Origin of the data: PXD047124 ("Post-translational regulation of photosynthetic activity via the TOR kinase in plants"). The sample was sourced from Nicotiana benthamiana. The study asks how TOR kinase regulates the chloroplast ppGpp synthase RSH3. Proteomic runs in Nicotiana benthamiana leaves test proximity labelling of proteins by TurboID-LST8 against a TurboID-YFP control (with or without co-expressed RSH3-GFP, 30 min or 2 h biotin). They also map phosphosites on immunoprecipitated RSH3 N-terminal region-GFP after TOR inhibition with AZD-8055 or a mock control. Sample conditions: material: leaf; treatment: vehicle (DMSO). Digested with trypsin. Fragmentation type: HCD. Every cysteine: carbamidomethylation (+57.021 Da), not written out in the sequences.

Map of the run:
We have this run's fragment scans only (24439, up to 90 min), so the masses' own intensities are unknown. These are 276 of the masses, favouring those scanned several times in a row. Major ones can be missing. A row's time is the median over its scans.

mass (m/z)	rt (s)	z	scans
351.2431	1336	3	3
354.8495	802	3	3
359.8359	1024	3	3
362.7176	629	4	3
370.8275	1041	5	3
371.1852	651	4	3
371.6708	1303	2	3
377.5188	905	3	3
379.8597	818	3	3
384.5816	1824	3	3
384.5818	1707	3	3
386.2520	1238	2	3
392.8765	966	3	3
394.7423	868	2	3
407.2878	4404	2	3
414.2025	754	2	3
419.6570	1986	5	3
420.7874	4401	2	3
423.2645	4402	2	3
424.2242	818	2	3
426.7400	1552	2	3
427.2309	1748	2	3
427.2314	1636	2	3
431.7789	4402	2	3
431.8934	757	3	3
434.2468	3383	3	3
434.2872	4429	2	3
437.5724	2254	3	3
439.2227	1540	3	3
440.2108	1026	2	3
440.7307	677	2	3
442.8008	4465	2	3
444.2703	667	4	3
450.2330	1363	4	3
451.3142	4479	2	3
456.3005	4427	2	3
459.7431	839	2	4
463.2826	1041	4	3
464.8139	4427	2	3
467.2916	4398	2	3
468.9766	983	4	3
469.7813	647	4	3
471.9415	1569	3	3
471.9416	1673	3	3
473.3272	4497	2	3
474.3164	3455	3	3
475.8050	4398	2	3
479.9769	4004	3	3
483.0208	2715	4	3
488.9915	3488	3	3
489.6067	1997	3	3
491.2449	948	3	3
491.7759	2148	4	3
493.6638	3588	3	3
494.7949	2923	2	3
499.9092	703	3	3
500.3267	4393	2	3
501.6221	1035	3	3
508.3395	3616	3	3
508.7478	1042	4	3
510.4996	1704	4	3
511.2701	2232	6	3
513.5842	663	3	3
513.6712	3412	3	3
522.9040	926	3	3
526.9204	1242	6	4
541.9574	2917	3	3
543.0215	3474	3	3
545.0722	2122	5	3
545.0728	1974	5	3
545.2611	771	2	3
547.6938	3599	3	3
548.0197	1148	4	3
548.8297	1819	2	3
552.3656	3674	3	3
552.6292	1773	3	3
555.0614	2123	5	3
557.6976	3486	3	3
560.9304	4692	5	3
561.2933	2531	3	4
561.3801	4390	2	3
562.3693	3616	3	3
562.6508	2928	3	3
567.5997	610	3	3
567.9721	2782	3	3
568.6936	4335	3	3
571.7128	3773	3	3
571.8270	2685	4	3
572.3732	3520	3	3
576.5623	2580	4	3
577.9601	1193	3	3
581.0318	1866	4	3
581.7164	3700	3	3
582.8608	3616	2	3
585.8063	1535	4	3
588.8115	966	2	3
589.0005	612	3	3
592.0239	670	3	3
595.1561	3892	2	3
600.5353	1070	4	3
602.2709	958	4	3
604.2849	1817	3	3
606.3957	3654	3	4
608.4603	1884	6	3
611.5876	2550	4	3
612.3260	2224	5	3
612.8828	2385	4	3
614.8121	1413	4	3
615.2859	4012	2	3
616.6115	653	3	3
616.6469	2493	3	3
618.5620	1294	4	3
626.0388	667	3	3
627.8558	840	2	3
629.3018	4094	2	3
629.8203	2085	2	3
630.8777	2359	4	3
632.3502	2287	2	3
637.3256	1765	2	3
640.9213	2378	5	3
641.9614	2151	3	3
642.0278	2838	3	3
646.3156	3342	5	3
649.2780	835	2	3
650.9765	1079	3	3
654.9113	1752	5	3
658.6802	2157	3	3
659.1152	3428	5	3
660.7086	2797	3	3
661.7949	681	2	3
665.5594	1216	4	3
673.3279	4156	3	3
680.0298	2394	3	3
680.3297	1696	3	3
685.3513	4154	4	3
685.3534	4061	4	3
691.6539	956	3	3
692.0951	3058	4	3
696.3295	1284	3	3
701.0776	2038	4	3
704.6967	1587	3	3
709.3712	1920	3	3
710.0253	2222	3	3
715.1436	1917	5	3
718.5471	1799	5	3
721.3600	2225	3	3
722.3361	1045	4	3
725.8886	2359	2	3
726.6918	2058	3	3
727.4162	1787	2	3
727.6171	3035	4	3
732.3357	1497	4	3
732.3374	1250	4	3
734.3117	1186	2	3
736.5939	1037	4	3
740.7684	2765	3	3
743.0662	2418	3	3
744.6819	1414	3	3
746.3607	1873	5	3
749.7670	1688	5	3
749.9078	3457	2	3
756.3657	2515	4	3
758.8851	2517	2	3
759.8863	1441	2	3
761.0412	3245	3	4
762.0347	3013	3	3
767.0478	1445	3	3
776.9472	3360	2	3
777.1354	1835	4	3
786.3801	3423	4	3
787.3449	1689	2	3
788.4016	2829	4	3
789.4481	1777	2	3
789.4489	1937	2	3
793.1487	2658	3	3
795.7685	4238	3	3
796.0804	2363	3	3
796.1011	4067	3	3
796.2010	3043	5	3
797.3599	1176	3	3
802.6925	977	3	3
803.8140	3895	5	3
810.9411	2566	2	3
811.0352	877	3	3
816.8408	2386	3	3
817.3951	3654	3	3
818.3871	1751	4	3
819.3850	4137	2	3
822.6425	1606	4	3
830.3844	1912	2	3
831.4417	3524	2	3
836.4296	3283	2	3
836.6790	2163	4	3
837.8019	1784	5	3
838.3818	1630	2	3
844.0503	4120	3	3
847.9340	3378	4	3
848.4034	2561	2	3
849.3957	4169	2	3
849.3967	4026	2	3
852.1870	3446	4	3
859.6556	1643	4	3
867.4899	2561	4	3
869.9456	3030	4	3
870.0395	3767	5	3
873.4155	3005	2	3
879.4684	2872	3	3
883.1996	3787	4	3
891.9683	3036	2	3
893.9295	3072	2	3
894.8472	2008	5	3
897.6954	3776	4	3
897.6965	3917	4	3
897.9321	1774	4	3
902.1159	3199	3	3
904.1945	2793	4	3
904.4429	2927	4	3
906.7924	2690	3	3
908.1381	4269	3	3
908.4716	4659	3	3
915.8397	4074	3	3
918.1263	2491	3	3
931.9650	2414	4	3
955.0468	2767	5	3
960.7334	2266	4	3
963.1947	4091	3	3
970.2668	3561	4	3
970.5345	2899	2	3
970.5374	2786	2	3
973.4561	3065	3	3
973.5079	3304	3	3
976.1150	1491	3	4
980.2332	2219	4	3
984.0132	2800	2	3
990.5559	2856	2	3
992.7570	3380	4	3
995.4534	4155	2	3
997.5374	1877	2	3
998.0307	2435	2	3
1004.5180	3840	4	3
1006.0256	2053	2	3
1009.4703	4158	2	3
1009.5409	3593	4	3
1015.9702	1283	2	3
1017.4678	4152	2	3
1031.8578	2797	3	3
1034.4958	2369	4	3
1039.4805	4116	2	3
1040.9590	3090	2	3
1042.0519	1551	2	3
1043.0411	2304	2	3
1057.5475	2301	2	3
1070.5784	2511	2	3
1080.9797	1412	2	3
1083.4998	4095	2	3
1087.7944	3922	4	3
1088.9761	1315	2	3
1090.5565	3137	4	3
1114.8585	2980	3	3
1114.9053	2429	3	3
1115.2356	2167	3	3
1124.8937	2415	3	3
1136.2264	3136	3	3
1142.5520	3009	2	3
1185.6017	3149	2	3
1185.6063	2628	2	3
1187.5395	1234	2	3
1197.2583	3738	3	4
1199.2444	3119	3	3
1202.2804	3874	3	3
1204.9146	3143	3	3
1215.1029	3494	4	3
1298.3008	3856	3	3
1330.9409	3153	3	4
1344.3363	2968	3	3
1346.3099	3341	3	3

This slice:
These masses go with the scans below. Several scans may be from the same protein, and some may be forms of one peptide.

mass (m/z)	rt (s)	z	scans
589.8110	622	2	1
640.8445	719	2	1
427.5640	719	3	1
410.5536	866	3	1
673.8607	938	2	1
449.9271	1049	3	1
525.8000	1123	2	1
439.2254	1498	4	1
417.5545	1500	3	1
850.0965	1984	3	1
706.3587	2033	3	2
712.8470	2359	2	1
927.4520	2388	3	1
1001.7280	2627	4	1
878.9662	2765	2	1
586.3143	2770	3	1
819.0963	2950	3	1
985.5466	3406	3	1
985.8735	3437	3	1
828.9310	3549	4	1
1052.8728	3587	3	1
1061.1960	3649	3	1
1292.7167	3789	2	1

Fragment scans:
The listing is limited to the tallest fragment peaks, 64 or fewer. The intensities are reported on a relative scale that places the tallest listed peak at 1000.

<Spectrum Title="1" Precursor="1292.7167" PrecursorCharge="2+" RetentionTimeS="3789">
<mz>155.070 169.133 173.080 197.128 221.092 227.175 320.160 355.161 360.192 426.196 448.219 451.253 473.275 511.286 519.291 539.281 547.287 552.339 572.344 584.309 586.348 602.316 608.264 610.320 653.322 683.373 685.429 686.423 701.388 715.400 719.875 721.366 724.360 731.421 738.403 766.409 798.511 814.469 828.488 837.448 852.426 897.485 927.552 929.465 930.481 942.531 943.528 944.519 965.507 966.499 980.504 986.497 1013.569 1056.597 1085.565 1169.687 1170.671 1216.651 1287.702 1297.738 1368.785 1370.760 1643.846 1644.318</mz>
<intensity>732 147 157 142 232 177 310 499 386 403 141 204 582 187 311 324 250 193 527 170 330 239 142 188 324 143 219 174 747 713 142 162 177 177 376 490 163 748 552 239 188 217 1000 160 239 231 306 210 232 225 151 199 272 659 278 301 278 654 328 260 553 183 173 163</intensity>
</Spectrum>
Peptide candidates:
* LLEPVYLVEIQAPEQALGGIYGVL (0.90)
From: Elongation factor 2 (LOC104247157, A0A1U7YHJ7, Nicotiana sylvestris)
Peak assignments:
b2	227.175
internal YGV	320.160
internal PEQ	355.161
internal PVY	360.192
internal QAPE	426.196
y4	451.253
internal PVYL	473.275
internal PEQAL	539.281
b5	552.339
internal PVYLV	572.344
internal PVYLVE	701.388
b6	715.400
b7	828.488
b8	927.552
b9	1056.597
b10	1169.687
y12	1216.651
y13	1287.702
b11	1297.738
b12	1368.785

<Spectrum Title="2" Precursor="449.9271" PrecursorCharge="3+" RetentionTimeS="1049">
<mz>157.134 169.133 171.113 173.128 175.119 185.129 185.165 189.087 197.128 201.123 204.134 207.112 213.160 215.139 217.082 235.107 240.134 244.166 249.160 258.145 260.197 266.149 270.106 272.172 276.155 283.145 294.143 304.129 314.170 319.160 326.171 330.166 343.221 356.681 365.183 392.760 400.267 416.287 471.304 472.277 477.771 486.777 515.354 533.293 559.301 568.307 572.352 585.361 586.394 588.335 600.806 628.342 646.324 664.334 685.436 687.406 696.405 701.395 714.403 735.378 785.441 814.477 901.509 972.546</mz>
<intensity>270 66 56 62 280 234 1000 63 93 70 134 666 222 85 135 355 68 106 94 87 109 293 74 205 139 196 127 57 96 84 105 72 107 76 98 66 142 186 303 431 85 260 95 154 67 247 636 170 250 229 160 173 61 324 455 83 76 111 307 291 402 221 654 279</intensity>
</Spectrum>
Peptide candidates:
* VIYASQ(deam)LTAKPR (0.99)
From: Elongation factor 2 (LOC104247157, A0A1U7YHJ7, Nicotiana sylvestris)
Peak assignments:
y1	175.119
a2	185.165
internal SQ(deam)-CO	189.087
internal LT-H2O	197.128
internal YA-CO	207.112
b2	213.160
internal LT	215.139
internal SQ(deam)	217.082
internal YA	235.107
y2	272.172
internal SQ(deam)L	330.166
y6²⁺	343.221
y3	400.267
y4	471.304
y9-H2O²⁺	477.771
y9²⁺	486.777
y10-H2O²⁺	559.301
y10²⁺	568.307
y5	572.352
y6	685.436
y7	814.477
y8	901.509
y9	972.546

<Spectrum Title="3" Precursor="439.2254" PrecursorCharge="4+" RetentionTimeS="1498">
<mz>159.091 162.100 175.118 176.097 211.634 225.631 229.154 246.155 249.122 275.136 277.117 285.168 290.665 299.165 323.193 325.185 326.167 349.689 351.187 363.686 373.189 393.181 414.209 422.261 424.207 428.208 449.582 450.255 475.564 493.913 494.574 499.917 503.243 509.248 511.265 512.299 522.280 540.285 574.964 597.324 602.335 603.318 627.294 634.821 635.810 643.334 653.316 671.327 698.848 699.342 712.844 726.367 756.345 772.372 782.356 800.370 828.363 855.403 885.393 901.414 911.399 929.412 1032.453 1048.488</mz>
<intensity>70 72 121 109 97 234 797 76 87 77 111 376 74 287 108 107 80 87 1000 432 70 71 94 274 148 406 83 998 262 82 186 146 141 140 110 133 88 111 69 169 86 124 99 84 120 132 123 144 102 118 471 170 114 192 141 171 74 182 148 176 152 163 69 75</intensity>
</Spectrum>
Peptide candidates:
* RGHVFEEMQRPGTPL (0.99)
From: Elongation factor 2 (LOC104247157, A0A1U7YHJ7, Nicotiana sylvestris)
Peak assignments:
b3²⁺	176.097
b4²⁺	225.631
y2	229.154
internal FE-CO	249.122
internal FE	277.117
internal QR	285.168
b5²⁺	299.165
a3	323.193
b3	351.187
b6²⁺	363.686
a4	422.261
b10³⁺	424.207
b7²⁺	428.208
b4	450.255
b12³⁺	475.564
b13³⁺	509.248
b5	597.324
b10-NH3²⁺	627.294
b10²⁺	635.810
b12²⁺	712.844
b6	726.367
b7	855.403

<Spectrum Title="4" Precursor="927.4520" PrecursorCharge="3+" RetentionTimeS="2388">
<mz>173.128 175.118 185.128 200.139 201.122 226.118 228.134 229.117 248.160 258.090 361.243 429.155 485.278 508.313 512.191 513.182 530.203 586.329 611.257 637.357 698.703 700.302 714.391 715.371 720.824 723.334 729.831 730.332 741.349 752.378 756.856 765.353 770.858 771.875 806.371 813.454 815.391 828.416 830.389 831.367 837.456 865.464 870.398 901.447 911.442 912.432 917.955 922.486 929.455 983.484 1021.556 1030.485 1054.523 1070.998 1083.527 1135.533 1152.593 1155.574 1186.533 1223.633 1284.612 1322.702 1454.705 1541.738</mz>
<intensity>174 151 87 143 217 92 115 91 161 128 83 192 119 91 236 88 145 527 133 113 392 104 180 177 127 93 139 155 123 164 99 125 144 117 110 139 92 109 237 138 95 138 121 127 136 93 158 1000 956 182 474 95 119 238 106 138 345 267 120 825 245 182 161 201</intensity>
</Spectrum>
Peptide candidates:
* KQETVEDVPCGNTVAMVGLDQ(deam)FITK (0.99)
From: Elongation factor 2 (LOC104247157, A0A1U7YHJ7, Nicotiana sylvestris)
Peak assignments:
internal TV-CO	173.128
internal TV	201.122
internal VE	229.117
y2	248.160
internal PC	258.090
y3	361.243
internal PCGN	429.155
y4	508.313
internal PCGNT	530.203
y5	637.357
b6	715.371
b13-H2O²⁺	720.824
b13²⁺	729.831
b13²⁺ isotope	730.332
y6	752.378
b14-NH3²⁺	770.858
b15-NH3²⁺	806.371
b7	830.389
y7	865.464
b8-H2O	911.442
b8-NH3	912.432
y8	922.486
b8	929.455
y9	1021.556
y10	1152.593
b10	1186.533
y11	1223.633
y12	1322.702

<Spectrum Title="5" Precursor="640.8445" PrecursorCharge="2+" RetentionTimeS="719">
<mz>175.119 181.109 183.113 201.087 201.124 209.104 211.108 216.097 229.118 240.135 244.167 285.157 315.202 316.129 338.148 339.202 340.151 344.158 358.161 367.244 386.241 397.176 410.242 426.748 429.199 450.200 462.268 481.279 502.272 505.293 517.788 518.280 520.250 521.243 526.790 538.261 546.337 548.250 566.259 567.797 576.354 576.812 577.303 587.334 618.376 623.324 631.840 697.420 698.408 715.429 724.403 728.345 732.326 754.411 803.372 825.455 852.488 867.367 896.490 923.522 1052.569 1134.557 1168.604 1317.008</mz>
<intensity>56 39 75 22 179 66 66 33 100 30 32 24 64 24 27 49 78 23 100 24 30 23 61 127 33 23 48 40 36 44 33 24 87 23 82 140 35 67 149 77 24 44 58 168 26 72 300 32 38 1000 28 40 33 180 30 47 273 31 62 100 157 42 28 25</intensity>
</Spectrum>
Peptide candidates:
* EVEAHPIRAMK (0.99)
From: Elongation factor 2 (LOC104247157, A0A1U7YHJ7, Nicotiana sylvestris)
Peak assignments:
internal AH-CO	181.109
internal EA	201.087
a2	201.124
internal AH	209.104
b2-H2O	211.108
b2	229.118
internal EAH	338.148
b3-H2O	340.151
b3	358.161
internal PIR	367.244
y7²⁺	426.748
b4	429.199
y8²⁺	462.268
b9²⁺	502.272
y4	505.293
y9-H2O²⁺	517.788
y9-NH3²⁺	518.280
y9²⁺	526.790
a5	538.261
b5-H2O	548.250
b5	566.259
b10²⁺	567.797
y5	618.376
precursor-H2O²⁺	631.840
y6-NH3	698.408
y6	715.429
y7	852.488
y8	923.522
y9	1052.569
b10	1134.557
Probably co-isolated: IGSQAAPAEAAPAK (2+), giving y3 315.202, y4 386.241, y8 754.411, y10 896.490, y13 1168.604

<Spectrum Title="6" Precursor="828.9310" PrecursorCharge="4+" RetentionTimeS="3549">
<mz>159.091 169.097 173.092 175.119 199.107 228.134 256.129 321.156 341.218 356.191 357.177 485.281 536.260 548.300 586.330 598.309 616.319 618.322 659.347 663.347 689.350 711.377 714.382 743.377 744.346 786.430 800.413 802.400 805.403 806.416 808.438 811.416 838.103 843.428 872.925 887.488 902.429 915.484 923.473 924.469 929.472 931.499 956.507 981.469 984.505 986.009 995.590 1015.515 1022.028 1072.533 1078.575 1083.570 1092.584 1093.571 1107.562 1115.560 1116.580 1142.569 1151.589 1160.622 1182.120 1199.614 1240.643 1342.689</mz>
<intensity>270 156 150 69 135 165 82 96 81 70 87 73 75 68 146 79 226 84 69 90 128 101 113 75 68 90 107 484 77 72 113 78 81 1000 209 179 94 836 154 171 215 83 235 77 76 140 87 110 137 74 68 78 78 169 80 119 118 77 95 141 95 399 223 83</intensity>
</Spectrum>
Peptide candidates:
* RVMQTWLPASTALLEMMIFHLPSPSTAQR (0.90)
From: Elongation factor 2 (LOC104247157, A0A1U7YHJ7, Nicotiana sylvestris)
Peak assignments:
Imm-W	159.091
internal PA	169.097
internal TA	173.092
y1	175.119
internal PAS	256.129
internal PAST	357.177
b5-H2O	598.309
b5	616.319
y6	659.347
b6	802.400
y8	843.428
y15²⁺	872.925
a7	887.488
b7	915.484
y16²⁺	929.472
y9	956.507
y17²⁺	986.009
b9	1083.570
y10	1093.571
y20²⁺	1115.560
y21-NH3²⁺	1142.569
y22²⁺	1199.614
y11	1240.643
b12	1342.689

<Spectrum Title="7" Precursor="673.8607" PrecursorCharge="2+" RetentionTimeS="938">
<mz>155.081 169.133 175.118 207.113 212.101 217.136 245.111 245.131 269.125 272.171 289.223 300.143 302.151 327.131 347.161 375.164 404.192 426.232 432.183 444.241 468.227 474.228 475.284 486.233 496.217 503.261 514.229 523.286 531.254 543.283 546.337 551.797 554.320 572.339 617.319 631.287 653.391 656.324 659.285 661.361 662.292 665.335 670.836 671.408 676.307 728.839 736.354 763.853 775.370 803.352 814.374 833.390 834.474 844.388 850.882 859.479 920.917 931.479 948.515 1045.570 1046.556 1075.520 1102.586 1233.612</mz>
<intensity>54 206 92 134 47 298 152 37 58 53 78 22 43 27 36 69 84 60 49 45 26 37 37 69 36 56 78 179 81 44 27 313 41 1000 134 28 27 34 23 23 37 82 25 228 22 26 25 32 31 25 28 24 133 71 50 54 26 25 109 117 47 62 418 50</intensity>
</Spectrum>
Peptide candidates:
* IMGPNYVPGEK(me)K (0.80)
* IMGPNYVPGEKK(me) (0.05)
* another sequence or form (0.15)
These differ only in where the modification sits.
From: Elongation factor 2 (LOC104247157, A0A1U7YHJ7, Nicotiana sylvestris)
Peak assignments (top candidate):
internal GP	155.081
internal PN	212.101
a2	217.136
b2	245.131
internal GPN	269.125
y2	289.223
b3	302.151
internal PNY	375.164
internal PGEK(me)	426.232
y4	475.284
b5-NH3	496.217
y9²⁺	523.286
y10-NH3²⁺	543.283
y10²⁺	551.797
y5-H2O	554.320
y5	572.339
y11²⁺	617.319
y6-H2O	653.391
b6-NH3	659.285
precursor-NH3²⁺	665.335
y6	671.408
b6	676.307
b7	775.370
y7	834.474
y8-NH3	931.479
y8	948.515
y9	1045.570
y10	1102.586
y11	1233.612

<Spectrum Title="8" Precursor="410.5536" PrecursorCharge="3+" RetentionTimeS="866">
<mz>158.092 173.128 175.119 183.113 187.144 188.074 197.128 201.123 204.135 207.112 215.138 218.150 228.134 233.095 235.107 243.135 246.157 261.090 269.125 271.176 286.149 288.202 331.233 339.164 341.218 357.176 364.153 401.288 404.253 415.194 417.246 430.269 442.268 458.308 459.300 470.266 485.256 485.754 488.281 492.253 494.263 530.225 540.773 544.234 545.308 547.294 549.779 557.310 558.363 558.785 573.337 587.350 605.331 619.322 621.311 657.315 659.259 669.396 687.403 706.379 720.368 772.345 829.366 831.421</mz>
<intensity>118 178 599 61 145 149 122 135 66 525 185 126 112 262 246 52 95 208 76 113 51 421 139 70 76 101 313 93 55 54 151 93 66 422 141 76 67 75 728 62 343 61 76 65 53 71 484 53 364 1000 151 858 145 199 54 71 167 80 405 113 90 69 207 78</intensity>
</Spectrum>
Peptide candidates:
* LEREEEGVLR (0.98)
From: Large ribosomal subunit protein uL6c (LOC107760041, A0A1S3X1I5, Nicotiana tabacum)
Peak assignments:
y1-NH3	158.092
y1	175.119
a2	215.138
b2	243.135
y2-NH3	271.176
y2	288.202
internal ERE	415.194
y8-H2O²⁺	485.256
y8-NH3²⁺	485.754
y8²⁺	494.263
internal EREE	544.234
y9-H2O²⁺	549.779
y9²⁺	558.785
y5	573.337
b5	657.315
y7	831.421

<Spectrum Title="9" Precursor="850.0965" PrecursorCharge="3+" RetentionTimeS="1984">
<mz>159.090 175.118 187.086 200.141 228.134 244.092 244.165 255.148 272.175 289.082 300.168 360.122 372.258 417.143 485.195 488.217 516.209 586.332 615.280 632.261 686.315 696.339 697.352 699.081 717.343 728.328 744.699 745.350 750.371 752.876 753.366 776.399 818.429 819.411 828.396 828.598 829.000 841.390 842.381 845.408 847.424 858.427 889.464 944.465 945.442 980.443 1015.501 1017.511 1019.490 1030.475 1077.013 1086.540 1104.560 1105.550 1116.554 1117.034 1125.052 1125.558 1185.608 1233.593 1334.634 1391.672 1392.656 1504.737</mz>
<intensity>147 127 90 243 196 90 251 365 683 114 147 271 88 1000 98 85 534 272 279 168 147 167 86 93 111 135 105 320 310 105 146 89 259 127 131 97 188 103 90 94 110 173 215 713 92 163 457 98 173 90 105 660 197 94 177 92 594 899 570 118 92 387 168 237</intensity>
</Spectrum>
Peptide candidates:
* WLPNGSEFILGTESQASNSSAKPK (0.90)
From: DNA-directed RNA polymerases I and III subunit RPAC1 (LOC107787692, A0A1S3ZK75, Nicotiana tabacum)
Peak assignments:
Imm-W	159.090
y2	244.165
a2	272.175
b2	300.168
y3	372.258
internal PNGSE	485.195
internal PNGSEF	632.261
y14²⁺	696.339
y22³⁺	750.371
y15²⁺	752.876
y8	818.429
y9	889.464
y10	1017.511
y20²⁺	1019.490
y11-H2O	1086.540
y11	1104.560
y22-NH3²⁺	1116.554
y22²⁺	1125.052
y22²⁺ isotope	1125.558
y12	1233.593
y13	1334.634
y14	1391.672
y15	1504.737

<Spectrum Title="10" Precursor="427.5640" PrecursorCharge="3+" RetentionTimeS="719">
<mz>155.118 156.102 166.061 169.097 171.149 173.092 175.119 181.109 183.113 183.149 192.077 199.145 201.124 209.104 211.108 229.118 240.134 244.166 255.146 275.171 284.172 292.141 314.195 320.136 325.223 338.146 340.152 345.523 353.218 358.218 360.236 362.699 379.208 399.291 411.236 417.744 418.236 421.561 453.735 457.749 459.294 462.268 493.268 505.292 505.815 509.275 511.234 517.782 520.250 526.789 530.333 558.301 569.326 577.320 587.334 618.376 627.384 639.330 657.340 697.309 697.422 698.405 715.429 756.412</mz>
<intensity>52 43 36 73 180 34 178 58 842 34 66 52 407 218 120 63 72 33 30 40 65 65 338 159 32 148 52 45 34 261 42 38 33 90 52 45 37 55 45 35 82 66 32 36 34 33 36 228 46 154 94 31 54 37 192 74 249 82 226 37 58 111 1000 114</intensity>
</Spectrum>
The same neutral mass as scan 5, in a different charge state and at about the same time. Shared peaks include that scan's b2, y4, y5, y6, y8²⁺ and y9²⁺.
Peptide candidates:
* EVEAHPIRAMK (0.99)
From: Elongation factor 2 (LOC104247157, A0A1U7YHJ7, Nicotiana sylvestris)
Peak assignments:
a2	201.124
b2-H2O	211.108
b2	229.118
internal EAH-H2O	320.136
internal EAH	338.146
b3-H2O	340.152
y6²⁺	358.218
y7-NH3²⁺	418.236
precursor-H2O³⁺	421.561
b8-H2O²⁺	457.749
y8²⁺	462.268
b9-H2O²⁺	493.268
y4	505.292
y9-H2O²⁺	517.782
y9²⁺	526.789
internal PIRAM	569.326
y5	618.376
y6-NH3	698.405
y6	715.429

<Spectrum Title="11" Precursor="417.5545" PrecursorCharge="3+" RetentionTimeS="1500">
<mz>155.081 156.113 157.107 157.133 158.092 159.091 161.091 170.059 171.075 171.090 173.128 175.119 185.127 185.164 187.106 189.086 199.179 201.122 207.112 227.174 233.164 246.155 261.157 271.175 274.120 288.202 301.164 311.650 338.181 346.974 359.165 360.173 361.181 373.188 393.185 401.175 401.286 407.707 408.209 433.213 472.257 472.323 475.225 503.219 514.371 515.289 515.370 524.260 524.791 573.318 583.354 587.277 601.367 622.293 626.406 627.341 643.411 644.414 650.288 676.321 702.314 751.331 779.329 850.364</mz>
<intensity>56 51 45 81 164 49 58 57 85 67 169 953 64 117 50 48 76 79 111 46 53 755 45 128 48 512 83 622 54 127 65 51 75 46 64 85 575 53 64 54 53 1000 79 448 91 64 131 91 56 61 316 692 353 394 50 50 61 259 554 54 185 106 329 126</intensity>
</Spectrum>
Peptide candidates:
* SDRSGFEALLR (0.99)
From: Aminopeptidase (LOC104247919, A0A1U7YUA0, Nicotiana sylvestris)
Peak assignments:
y1-H2O	157.107
internal AL-CO	157.133
y1-NH3	158.092
y1	175.119
internal AL	185.127
internal LL-CO	199.179
internal LL	227.174
y2-NH3	271.175
y2	288.202
b3	359.165
y3	401.286
y4	472.323
a5	475.225
b5	503.219
y5-H2O	583.354
y5	601.367
a6	622.293
b6	650.288
a7	751.331
b7	779.329
b8	850.364

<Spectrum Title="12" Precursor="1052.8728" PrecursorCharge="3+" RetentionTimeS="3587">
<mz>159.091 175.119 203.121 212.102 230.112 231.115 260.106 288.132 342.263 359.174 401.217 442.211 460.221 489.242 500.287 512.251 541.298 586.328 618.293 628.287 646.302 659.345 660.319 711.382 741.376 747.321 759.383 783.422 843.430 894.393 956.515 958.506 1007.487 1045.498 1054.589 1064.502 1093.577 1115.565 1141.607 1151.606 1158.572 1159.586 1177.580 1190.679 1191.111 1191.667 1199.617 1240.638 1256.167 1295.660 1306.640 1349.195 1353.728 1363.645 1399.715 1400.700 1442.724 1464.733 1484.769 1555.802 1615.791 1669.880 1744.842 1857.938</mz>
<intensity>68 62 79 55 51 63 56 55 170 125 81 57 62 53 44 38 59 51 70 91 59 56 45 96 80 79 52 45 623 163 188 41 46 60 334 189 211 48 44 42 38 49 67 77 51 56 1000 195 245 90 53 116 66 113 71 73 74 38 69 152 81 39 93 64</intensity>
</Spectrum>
Compared with scan 6, this peptide measures about 156.10 Da lighter. The peaks in common include scan 6's y1, y6, y8, y9, y10, y11 and y22²⁺. Moved by the same mass: that scan's b5 to 460.221 (b4 here), b6 to 646.302 (b5 here), b7 to 759.383 (b6 here).
Peptide candidates:
* VMQTWLPASTALLEMMIFHLPSPSTAQR (0.99)
From: Elongation factor 2 (LOC104247157, A0A1U7YHJ7, Nicotiana sylvestris)
Peak assignments:
Imm-W	159.091
y1	175.119
a2	203.121
internal QT-H2O	212.102
internal QT	230.112
b2	231.115
internal MQ	260.106
internal TW	288.132
b3	359.174
internal TWL	401.217
b4-H2O	442.211
b4	460.221
internal PASTAL	541.298
b5-H2O	628.287
b5	646.302
y6	659.345
b6-H2O	741.376
b6	759.383
y8	843.430
y9	956.515
y10	1093.577
b10	1115.565
y22-NH3²⁺	1191.111
y22²⁺	1199.617
y11	1240.638
y23²⁺	1256.167
y24²⁺	1349.195
y12	1353.728
y25²⁺	1399.715
y13	1484.769
y14	1615.791
y15	1744.842
y16	1857.938

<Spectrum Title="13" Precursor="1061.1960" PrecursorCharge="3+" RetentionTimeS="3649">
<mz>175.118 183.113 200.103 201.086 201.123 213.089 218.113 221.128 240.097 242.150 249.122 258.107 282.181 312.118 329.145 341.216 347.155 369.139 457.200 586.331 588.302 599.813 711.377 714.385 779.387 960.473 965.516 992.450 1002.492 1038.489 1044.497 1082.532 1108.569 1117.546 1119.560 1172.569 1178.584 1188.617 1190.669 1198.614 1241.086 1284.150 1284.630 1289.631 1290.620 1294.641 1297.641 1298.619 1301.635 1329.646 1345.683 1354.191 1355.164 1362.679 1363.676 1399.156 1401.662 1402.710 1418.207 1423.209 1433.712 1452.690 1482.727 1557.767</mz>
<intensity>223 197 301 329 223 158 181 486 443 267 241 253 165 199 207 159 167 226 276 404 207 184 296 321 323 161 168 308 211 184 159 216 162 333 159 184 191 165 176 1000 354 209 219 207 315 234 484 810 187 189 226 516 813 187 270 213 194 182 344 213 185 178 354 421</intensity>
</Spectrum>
Peptide candidates:
* TFTEEAEALLKEAIQEQMDRFILQEQA (0.90)
From: ATP synthase subunit alpha, chloroplastic (atpA, Q3C1H4, Nicotiana sylvestris)
Peak assignments:
y2-H2O	200.103
y2-NH3	201.086
y2	218.113
a2	221.128
b2	249.122
y3-H2O	329.145
y3	347.155
y4-H2O	457.200
y5	588.302
b9	992.450
y9	1119.560
b21²⁺	1241.086
b22²⁺	1297.641
b23-NH3²⁺	1345.683
b23²⁺	1354.191
b12	1362.679
b12 isotope	1363.676
b24²⁺	1418.207
b13	1433.712
b25²⁺	1482.727

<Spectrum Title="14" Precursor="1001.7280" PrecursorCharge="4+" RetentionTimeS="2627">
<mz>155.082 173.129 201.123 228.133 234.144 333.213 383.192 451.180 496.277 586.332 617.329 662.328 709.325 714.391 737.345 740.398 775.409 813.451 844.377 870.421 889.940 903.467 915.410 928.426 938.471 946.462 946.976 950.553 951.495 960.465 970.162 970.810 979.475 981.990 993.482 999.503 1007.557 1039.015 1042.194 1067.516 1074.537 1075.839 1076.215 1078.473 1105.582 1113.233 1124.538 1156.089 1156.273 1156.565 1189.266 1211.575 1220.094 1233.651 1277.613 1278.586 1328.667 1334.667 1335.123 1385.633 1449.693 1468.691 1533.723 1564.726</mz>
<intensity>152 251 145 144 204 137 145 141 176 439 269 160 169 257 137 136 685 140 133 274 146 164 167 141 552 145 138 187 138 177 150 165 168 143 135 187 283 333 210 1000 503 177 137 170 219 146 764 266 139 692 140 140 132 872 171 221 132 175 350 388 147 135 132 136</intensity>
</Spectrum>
Peptide candidates:
* YRVENLYEGPLDDQYANAIRNCDPEGPLMLYVSK with an M+1 precursor (0.99)
From: Elongation factor 2 (LOC104247157, A0A1U7YHJ7, Nicotiana sylvestris)
Peak assignments:
internal GP	155.082
internal NL	228.133
y2	234.144
y3	333.213
internal GPLD	383.192
y4	496.277
y11²⁺	617.329
b5	662.328
y6	740.398
b6	775.409
y15²⁺	889.940
b15²⁺	928.426
b7	938.471
y16²⁺	946.462
y8	950.553
y25³⁺	960.465
y26³⁺	979.475
y17²⁺	981.990
y9	1007.557
y18²⁺	1039.015
b8	1067.516
y19²⁺	1074.537
b9	1124.538
y21-NH3²⁺	1211.575
y21²⁺	1220.094
y11	1233.651
y22²⁺	1277.613
b11	1334.667
y23²⁺	1335.123
b23²⁺	1385.633
b12	1449.693
y26²⁺	1468.691
b13	1564.726

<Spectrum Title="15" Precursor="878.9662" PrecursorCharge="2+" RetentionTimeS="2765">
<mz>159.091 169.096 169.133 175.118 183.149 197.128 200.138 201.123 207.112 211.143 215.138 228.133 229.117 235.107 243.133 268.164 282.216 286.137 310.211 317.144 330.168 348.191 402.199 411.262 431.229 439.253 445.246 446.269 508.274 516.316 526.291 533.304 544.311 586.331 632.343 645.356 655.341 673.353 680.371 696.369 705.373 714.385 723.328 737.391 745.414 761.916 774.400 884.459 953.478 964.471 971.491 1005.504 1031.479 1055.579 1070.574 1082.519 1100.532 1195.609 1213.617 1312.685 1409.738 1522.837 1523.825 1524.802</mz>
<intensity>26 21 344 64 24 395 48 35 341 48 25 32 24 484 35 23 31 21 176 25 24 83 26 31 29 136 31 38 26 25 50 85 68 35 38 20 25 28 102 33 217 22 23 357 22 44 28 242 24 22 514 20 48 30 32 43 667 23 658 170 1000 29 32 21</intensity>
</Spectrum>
Peptide candidates:
* AYLPVIESFGFSGTLR (0.99)
From: Elongation factor 2 (LOC104247157, A0A1U7YHJ7, Nicotiana sylvestris)
Peak assignments:
internal PV-CO	169.133
y1	175.118
internal LP-CO	183.149
internal PV	197.128
a2	207.112
internal LP	211.143
internal TL	215.138
b2	235.107
internal IE	243.133
internal LPV	310.211
b3	348.191
internal PVIE	439.253
b4	445.246
y4	446.269
a5	516.316
y5	533.304
b5	544.311
internal PVIESF	673.353
y6	680.371
y13-H2O²⁺	696.369
y13²⁺	705.373
y7	737.391
y14²⁺	761.916
y8	884.459
y9-H2O	953.478
y9	971.491
y10-H2O	1082.519
y10	1100.532
y11-H2O	1195.609
y11	1213.617
y12	1312.685
y13	1409.738

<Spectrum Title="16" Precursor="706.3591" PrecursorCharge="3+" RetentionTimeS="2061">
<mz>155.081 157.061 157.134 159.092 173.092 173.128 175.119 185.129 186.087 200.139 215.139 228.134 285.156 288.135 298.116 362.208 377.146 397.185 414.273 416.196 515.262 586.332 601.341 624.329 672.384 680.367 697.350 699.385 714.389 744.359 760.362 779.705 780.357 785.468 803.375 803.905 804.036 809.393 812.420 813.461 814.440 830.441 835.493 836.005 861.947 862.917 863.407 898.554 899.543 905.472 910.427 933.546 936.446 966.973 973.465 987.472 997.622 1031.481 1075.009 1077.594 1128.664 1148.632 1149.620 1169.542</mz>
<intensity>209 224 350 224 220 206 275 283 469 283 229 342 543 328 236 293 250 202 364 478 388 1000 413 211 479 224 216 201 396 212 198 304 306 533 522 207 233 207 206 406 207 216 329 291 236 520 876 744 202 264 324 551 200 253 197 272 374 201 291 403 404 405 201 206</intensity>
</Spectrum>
Peptide candidates:
* SGYSVQAFEAGSPLVDKFSK (0.90)
From: Uncharacterized protein LOC107760560 (LOC107760560, A0A1S3X344, Nicotiana tabacum)
Peak assignments:
y6²⁺	362.208
b4-H2O	377.146
y5	624.329
y15-NH3²⁺	803.905
y15²⁺	812.420
y16²⁺	861.947
y17²⁺	905.472
y8	933.546
y10	1077.594
y11	1148.632

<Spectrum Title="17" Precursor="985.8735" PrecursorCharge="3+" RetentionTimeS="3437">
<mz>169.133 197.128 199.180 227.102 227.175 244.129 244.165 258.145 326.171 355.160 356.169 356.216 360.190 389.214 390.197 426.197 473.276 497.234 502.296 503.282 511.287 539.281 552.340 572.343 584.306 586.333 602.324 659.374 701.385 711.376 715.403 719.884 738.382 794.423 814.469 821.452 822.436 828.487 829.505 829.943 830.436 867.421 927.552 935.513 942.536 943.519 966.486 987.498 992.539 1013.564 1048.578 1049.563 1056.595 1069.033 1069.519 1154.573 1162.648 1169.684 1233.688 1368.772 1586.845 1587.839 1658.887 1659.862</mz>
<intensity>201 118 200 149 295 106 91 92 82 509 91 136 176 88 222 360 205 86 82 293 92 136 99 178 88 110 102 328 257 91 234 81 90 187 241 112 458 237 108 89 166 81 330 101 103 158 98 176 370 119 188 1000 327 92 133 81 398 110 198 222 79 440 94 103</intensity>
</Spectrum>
Compared with scan 1, this peptide measures about 371.18 Da heavier. The peaks in common include that scan's b2, b5, b6, b7, b8, b9, b10 and b12. Shifted by that mass: scan 1's y4 to 822.436 (y7 here), y12 to 1587.839 (y15 here), y13 to 1658.887 (y16 here).
Peptide candidates:
* LLEPVYLVEIQAPEQALGGIYGVLNQ(deam)K (0.70)
* LLEPVYLVEIQAPEQALGGIYGVLN(deam)QK (0.30)
These differ only in where the modification sits.
From: Elongation factor 2 (LOC104247157, A0A1U7YHJ7, Nicotiana sylvestris)
Peak assignments (top candidate):
internal PV-CO	169.133
internal PV	197.128
a2	199.180
internal EP	227.102
b2	227.175
y2-H2O	258.145
internal EPV	326.171
internal PEQ	355.160
b3	356.216
internal PVY	360.190
y3	390.197
internal QAPE	426.197
internal PVYL	473.276
y4	503.282
internal PEQAL	539.281
b5	552.340
internal PVYLV	572.343
y6	659.374
internal PVYLVE	701.385
b6	715.403
y15²⁺	794.423
y7	822.436
b7	828.487
y16²⁺	829.943
b8	927.552
y8	935.513
y9	992.539
y10	1049.563
b9	1056.595
y11	1162.648
b10	1169.684
y12	1233.688
b12	1368.772
y15	1587.839
y16	1658.887

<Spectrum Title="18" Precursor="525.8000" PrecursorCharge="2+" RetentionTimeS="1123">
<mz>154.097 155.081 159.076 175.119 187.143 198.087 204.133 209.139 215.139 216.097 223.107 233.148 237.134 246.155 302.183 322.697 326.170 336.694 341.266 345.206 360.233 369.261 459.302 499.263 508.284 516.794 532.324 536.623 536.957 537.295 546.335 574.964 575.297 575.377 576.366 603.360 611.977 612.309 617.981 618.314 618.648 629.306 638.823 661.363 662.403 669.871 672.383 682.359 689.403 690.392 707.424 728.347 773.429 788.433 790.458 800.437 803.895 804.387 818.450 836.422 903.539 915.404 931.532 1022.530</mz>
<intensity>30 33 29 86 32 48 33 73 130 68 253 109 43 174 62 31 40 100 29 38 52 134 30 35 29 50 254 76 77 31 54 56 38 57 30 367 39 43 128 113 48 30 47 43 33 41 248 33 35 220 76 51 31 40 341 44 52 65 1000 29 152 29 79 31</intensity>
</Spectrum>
Peptide candidates:
* RVIYASQLT (0.99)
From: Elongation factor 2 (LOC104247157, A0A1U7YHJ7, Nicotiana sylvestris)
Peak assignments:
internal AS	159.076
internal SQ-H2O	198.087
y2-H2O	215.139
internal SQ	216.097
y2	233.148
b5²⁺	302.183
b6-H2O²⁺	336.694
a3	341.266
b3	369.261
precursor-H2O²⁺	516.794
b4	532.324
b5	603.360
b6-H2O	672.383
b6	690.392
a7	790.458
b7-H2O	800.437
b7	818.450
a8	903.539
b8	931.532

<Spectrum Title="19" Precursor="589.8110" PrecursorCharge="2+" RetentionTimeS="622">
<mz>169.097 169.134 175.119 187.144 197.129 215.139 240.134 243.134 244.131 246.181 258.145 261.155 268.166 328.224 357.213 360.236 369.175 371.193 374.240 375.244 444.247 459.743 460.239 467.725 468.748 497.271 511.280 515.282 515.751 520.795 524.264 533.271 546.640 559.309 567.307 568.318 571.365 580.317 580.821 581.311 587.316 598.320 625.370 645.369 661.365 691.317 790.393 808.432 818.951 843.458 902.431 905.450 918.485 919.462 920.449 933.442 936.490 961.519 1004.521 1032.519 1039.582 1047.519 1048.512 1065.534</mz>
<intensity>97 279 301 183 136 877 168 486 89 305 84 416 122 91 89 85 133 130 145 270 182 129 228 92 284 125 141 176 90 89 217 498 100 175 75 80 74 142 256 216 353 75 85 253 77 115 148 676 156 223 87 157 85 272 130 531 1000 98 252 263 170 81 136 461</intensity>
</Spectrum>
Peptide candidates:
* IEQYNREVK (0.99)
From: ATP synthase subunit alpha, chloroplastic (atpA, Q3C1H4, Nicotiana sylvestris)
Peak assignments:
a2	215.139
b2	243.134
y2	246.181
y3-H2O	357.213
b3	371.193
y7-H2O²⁺	459.743
y7-NH3²⁺	460.239
y7²⁺	468.748
y8-H2O²⁺	524.264
y8²⁺	533.271
y5	645.369
y6	808.432
a7	905.450
y7-H2O	918.485
y7-NH3	919.462
b7	933.442
y7	936.490
a8	1004.521
b8	1032.519
y8-H2O	1047.519
y8-NH3	1048.512
y8	1065.534
Probably co-isolated: KPAAEKTPVAEKAPAEK (3+), giving y4 444.247, b5 497.271, y5 515.282, b6 625.370, y8 843.458, y10 1039.582

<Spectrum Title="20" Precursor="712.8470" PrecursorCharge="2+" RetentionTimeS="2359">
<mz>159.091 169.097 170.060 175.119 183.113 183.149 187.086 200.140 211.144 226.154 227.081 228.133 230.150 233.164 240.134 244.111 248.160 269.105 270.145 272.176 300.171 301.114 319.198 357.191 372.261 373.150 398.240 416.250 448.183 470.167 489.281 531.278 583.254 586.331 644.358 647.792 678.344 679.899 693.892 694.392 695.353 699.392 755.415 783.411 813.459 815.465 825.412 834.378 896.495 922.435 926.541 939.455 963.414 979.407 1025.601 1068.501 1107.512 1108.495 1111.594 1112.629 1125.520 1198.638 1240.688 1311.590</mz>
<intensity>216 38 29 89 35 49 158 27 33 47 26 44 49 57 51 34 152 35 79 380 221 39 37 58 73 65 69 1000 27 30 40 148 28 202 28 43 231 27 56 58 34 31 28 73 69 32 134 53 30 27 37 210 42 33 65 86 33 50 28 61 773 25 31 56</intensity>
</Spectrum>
Peptide candidates:
* LWGENFFDPATK (0.99)
From: Elongation factor 2 (LOC104247157, A0A1U7YHJ7, Nicotiana sylvestris)
Peak assignments:
Imm-W	159.091
internal PA	169.097
y2-H2O	230.150
y2	248.160
internal PAT	270.145
a2	272.176
b2	300.171
internal GEN	301.114
y3	319.198
b3	357.191
internal WGE	373.150
y4-H2O	398.240
y4	416.250
internal GENF	448.183
y5	531.278
b5-NH3	583.254
y11-NH3²⁺	647.792
y6	678.344
y7	825.412
y8-NH3	922.435
y8	939.455
y9	1068.501
y10-H2O	1107.512
y10-NH3	1108.495
y10	1125.520
y11	1311.590

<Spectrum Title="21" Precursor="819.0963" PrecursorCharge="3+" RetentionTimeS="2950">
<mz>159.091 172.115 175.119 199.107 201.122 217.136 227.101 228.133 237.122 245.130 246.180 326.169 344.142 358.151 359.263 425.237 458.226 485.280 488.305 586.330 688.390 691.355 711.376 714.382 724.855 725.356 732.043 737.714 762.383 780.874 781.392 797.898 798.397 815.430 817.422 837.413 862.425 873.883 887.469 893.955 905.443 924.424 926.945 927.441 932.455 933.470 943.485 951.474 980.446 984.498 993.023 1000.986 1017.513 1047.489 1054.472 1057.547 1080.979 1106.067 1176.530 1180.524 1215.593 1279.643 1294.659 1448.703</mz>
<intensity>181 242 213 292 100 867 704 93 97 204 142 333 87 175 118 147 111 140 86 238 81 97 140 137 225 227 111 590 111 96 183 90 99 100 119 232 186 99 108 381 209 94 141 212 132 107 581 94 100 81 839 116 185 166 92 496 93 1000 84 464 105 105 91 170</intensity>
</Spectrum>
Peptide candidates:
* MLPEVVLLRDIEDDEAEELVK (0.99)
From: DNA-directed RNA polymerases I and III subunit RPAC1 (LOC107787692, A0A1S3ZK75, Nicotiana tabacum)
Peak assignments:
internal PE-CO	199.107
a2	217.136
internal PE	227.101
b2	245.130
y2	246.180
internal PEV	326.169
y3	359.263
internal PEVV	425.237
y8-NH3²⁺	458.226
y4	488.305
y6	688.390
y19³⁺	737.714
y13²⁺	780.874
y7	817.422
y14²⁺	837.413
y15²⁺	893.955
y8	932.455
y16²⁺	943.485
b17²⁺	984.498
y17²⁺	993.023
y9	1047.489
y18²⁺	1057.547
y19²⁺	1106.067
y10	1176.530

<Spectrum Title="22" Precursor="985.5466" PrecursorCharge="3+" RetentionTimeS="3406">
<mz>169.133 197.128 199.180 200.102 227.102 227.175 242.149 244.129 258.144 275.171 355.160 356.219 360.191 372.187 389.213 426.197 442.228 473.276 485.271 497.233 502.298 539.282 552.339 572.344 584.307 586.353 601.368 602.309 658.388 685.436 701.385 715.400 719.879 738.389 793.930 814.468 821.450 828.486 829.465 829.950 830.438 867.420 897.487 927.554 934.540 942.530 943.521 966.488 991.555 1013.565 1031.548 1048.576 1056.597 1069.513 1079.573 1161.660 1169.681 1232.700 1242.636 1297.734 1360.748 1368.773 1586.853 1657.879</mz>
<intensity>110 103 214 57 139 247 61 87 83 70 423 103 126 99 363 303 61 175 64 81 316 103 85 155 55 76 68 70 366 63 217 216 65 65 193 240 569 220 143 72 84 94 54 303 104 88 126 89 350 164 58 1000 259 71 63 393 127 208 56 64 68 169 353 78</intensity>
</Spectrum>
Compared with scan 1, the neutral mass is about 370.20 Da heavier. Recurring here: that scan's b5, b6, b7, b8, b9, b10, b11 and b12. Moved by the same mass: scan 1's y4 to 821.450 (y7 here), y12 to 1586.853 (y15 here), y13 to 1657.879 (y16 here).
Peptide candidates:
* LLEPVYLVEIQAPEQALGGIYGVLNQK (0.99)
From: Elongation factor 2 (LOC104247157, A0A1U7YHJ7, Nicotiana sylvestris)
Peak assignments:
internal PV-CO	169.133
internal PV	197.128
a2	199.180
internal QA	200.102
internal EP	227.102
b2	227.175
internal IQ	242.149
y2-NH3	258.144
y2	275.171
internal PEQ	355.160
b3	356.219
internal PVY	360.191
y3-NH3	372.187
y3	389.213
internal QAPE	426.197
internal EIQA	442.228
internal PVYL	473.276
y4-NH3	485.271
y4	502.298
internal PEQAL	539.282
b5	552.339
internal PVYLV	572.344
y5	601.368
y6	658.388
internal PVYLVE	701.385
b6	715.400
y15²⁺	793.930
y7	821.450
b7	828.486
b8	927.554
y8	934.540
y9	991.555
y10-NH3	1031.548
y10	1048.576
b9	1056.597
y11	1161.660
b10	1169.681
y12	1232.700
b11	1297.734
y13	1360.748
b12	1368.773
y15	1586.853
y16	1657.879

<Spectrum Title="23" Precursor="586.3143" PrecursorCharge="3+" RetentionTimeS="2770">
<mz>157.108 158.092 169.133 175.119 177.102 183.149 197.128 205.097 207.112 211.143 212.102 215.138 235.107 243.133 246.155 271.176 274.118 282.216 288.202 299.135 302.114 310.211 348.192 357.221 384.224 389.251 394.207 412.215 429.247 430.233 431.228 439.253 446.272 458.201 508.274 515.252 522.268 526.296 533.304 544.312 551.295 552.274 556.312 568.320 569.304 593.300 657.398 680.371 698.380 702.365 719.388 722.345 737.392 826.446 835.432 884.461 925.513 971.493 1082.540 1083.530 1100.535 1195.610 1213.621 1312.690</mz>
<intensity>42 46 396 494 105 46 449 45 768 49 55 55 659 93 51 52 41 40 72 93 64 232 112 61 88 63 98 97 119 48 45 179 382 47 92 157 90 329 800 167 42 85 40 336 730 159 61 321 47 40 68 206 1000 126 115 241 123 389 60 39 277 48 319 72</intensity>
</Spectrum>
The same neutral mass as scan 15, at another charge and at about the same time. Shared peaks include that scan's y5, y6, y7, y8, y9, y10, y11 and y12.
Peptide candidates:
* AYLPVIESFGFSGTLR (0.99)
From: Elongation factor 2 (LOC104247157, A0A1U7YHJ7, Nicotiana sylvestris)
Peak assignments:
y1-H2O	157.108
y1-NH3	158.092
internal PV-CO	169.133
y1	175.119
internal FG-CO	177.102
internal LP-CO	183.149
internal PV	197.128
internal FG	205.097
a2	207.112
internal LP	211.143
internal TL	215.138
b2	235.107
internal IE	243.133
y2-NH3	271.176
y2	288.202
internal LPV	310.211
b3	348.192
y3	389.251
y4-NH3	429.247
internal PVIE	439.253
y4	446.272
y5	533.304
b5	544.312
b6	657.398
y6	680.371
y7-H2O	719.388
y7	737.392
y8	884.461
y9	971.493
y10	1100.535
y11-H2O	1195.610
y11	1213.621
y12	1312.690

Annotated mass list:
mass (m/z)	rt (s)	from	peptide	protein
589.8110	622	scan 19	IEQYNREVK	atpA
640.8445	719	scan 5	EVEAHPIRAMK	Elongation factor 2 (A0A1U7YHJ7)
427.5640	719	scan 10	EVEAHPIRAMK	Elongation factor 2 (A0A1U7YHJ7)
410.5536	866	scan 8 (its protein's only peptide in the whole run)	LEREEEGVLR	Large ribosomal subunit protein uL6c (A0A1S3X1I5) (rests on one peptide)
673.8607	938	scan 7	IMGPNYVPGEK(me)K (site uncertain)	Elongation factor 2 (A0A1U7YHJ7)
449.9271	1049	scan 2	VIYASQ(deam)LTAKPR	Elongation factor 2 (A0A1U7YHJ7)
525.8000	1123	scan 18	RVIYASQLT	Elongation factor 2 (A0A1U7YHJ7)
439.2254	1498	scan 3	RGHVFEEMQRPGTPL	Elongation factor 2 (A0A1U7YHJ7)
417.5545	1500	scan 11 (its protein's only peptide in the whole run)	SDRSGFEALLR	Aminopeptidase (A0A1U7YUA0) (rests on one peptide)
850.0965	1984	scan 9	WLPNGSEFILGTESQASNSSAKPK	DNA-directed RNA polymerases I and III subunit RPAC1 (A0A1S3ZK75)
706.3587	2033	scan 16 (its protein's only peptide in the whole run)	SGYSVQAFEAGSPLVDKFSK	Uncharacterized protein LOC107760560 (A0A1S3X344) (rests on one peptide)
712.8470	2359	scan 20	LWGENFFDPATK	Elongation factor 2 (A0A1U7YHJ7)
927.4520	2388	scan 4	KQETVEDVPCGNTVAMVGLDQ(deam)FITK	Elongation factor 2 (A0A1U7YHJ7)
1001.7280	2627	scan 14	YRVENLYEGPLDDQYANAIRNCDPEGPLMLYVSK with an M+1 precursor	Elongation factor 2 (A0A1U7YHJ7)
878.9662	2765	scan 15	AYLPVIESFGFSGTLR	Elongation factor 2 (A0A1U7YHJ7)
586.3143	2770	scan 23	AYLPVIESFGFSGTLR	Elongation factor 2 (A0A1U7YHJ7)
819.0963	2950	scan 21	MLPEVVLLRDIEDDEAEELVK	DNA-directed RNA polymerases I and III subunit RPAC1 (A0A1S3ZK75)
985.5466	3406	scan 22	LLEPVYLVEIQAPEQALGGIYGVLNQK	Elongation factor 2 (A0A1U7YHJ7)
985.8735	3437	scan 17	LLEPVYLVEIQAPEQALGGIYGVLNQ(deam)K (site uncertain)	Elongation factor 2 (A0A1U7YHJ7)
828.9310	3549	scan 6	RVMQTWLPASTALLEMMIFHLPSPSTAQR	Elongation factor 2 (A0A1U7YHJ7)
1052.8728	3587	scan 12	VMQTWLPASTALLEMMIFHLPSPSTAQR	Elongation factor 2 (A0A1U7YHJ7)
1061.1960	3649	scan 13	TFTEEAEALLKEAIQEQMDRFILQEQA	atpA
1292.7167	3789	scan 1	LLEPVYLVEIQAPEQALGGIYGVL	Elongation factor 2 (A0A1U7YHJ7)

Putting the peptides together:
- Scans 1, 2, 3, 4, 5, 6, 7, 10, 12, 14, 15, 17, 18, 20, 22 and 23: 13 peptides of Elongation factor 2 (LOC104247157, A0A1U7YHJ7, Nicotiana sylvestris). These scans cover residues 244-255, 320-382, 411-422, 439-463, 472-482, 712-766 and 771-786 of its 850 residues.
- Scans 9 and 21: 2 peptides of DNA-directed RNA polymerases I and III subunit RPAC1 (LOC107787692, A0A1S3ZK75, Nicotiana tabacum). These scans cover residues 198-221 and 286-306 of its 393 residues.
- Scans 13 and 19: 2 peptides of ATP synthase subunit alpha, chloroplastic (atpA, Q3C1H4, Nicotiana sylvestris). These scans cover residues 17-25 and 481-507 of its 507 residues.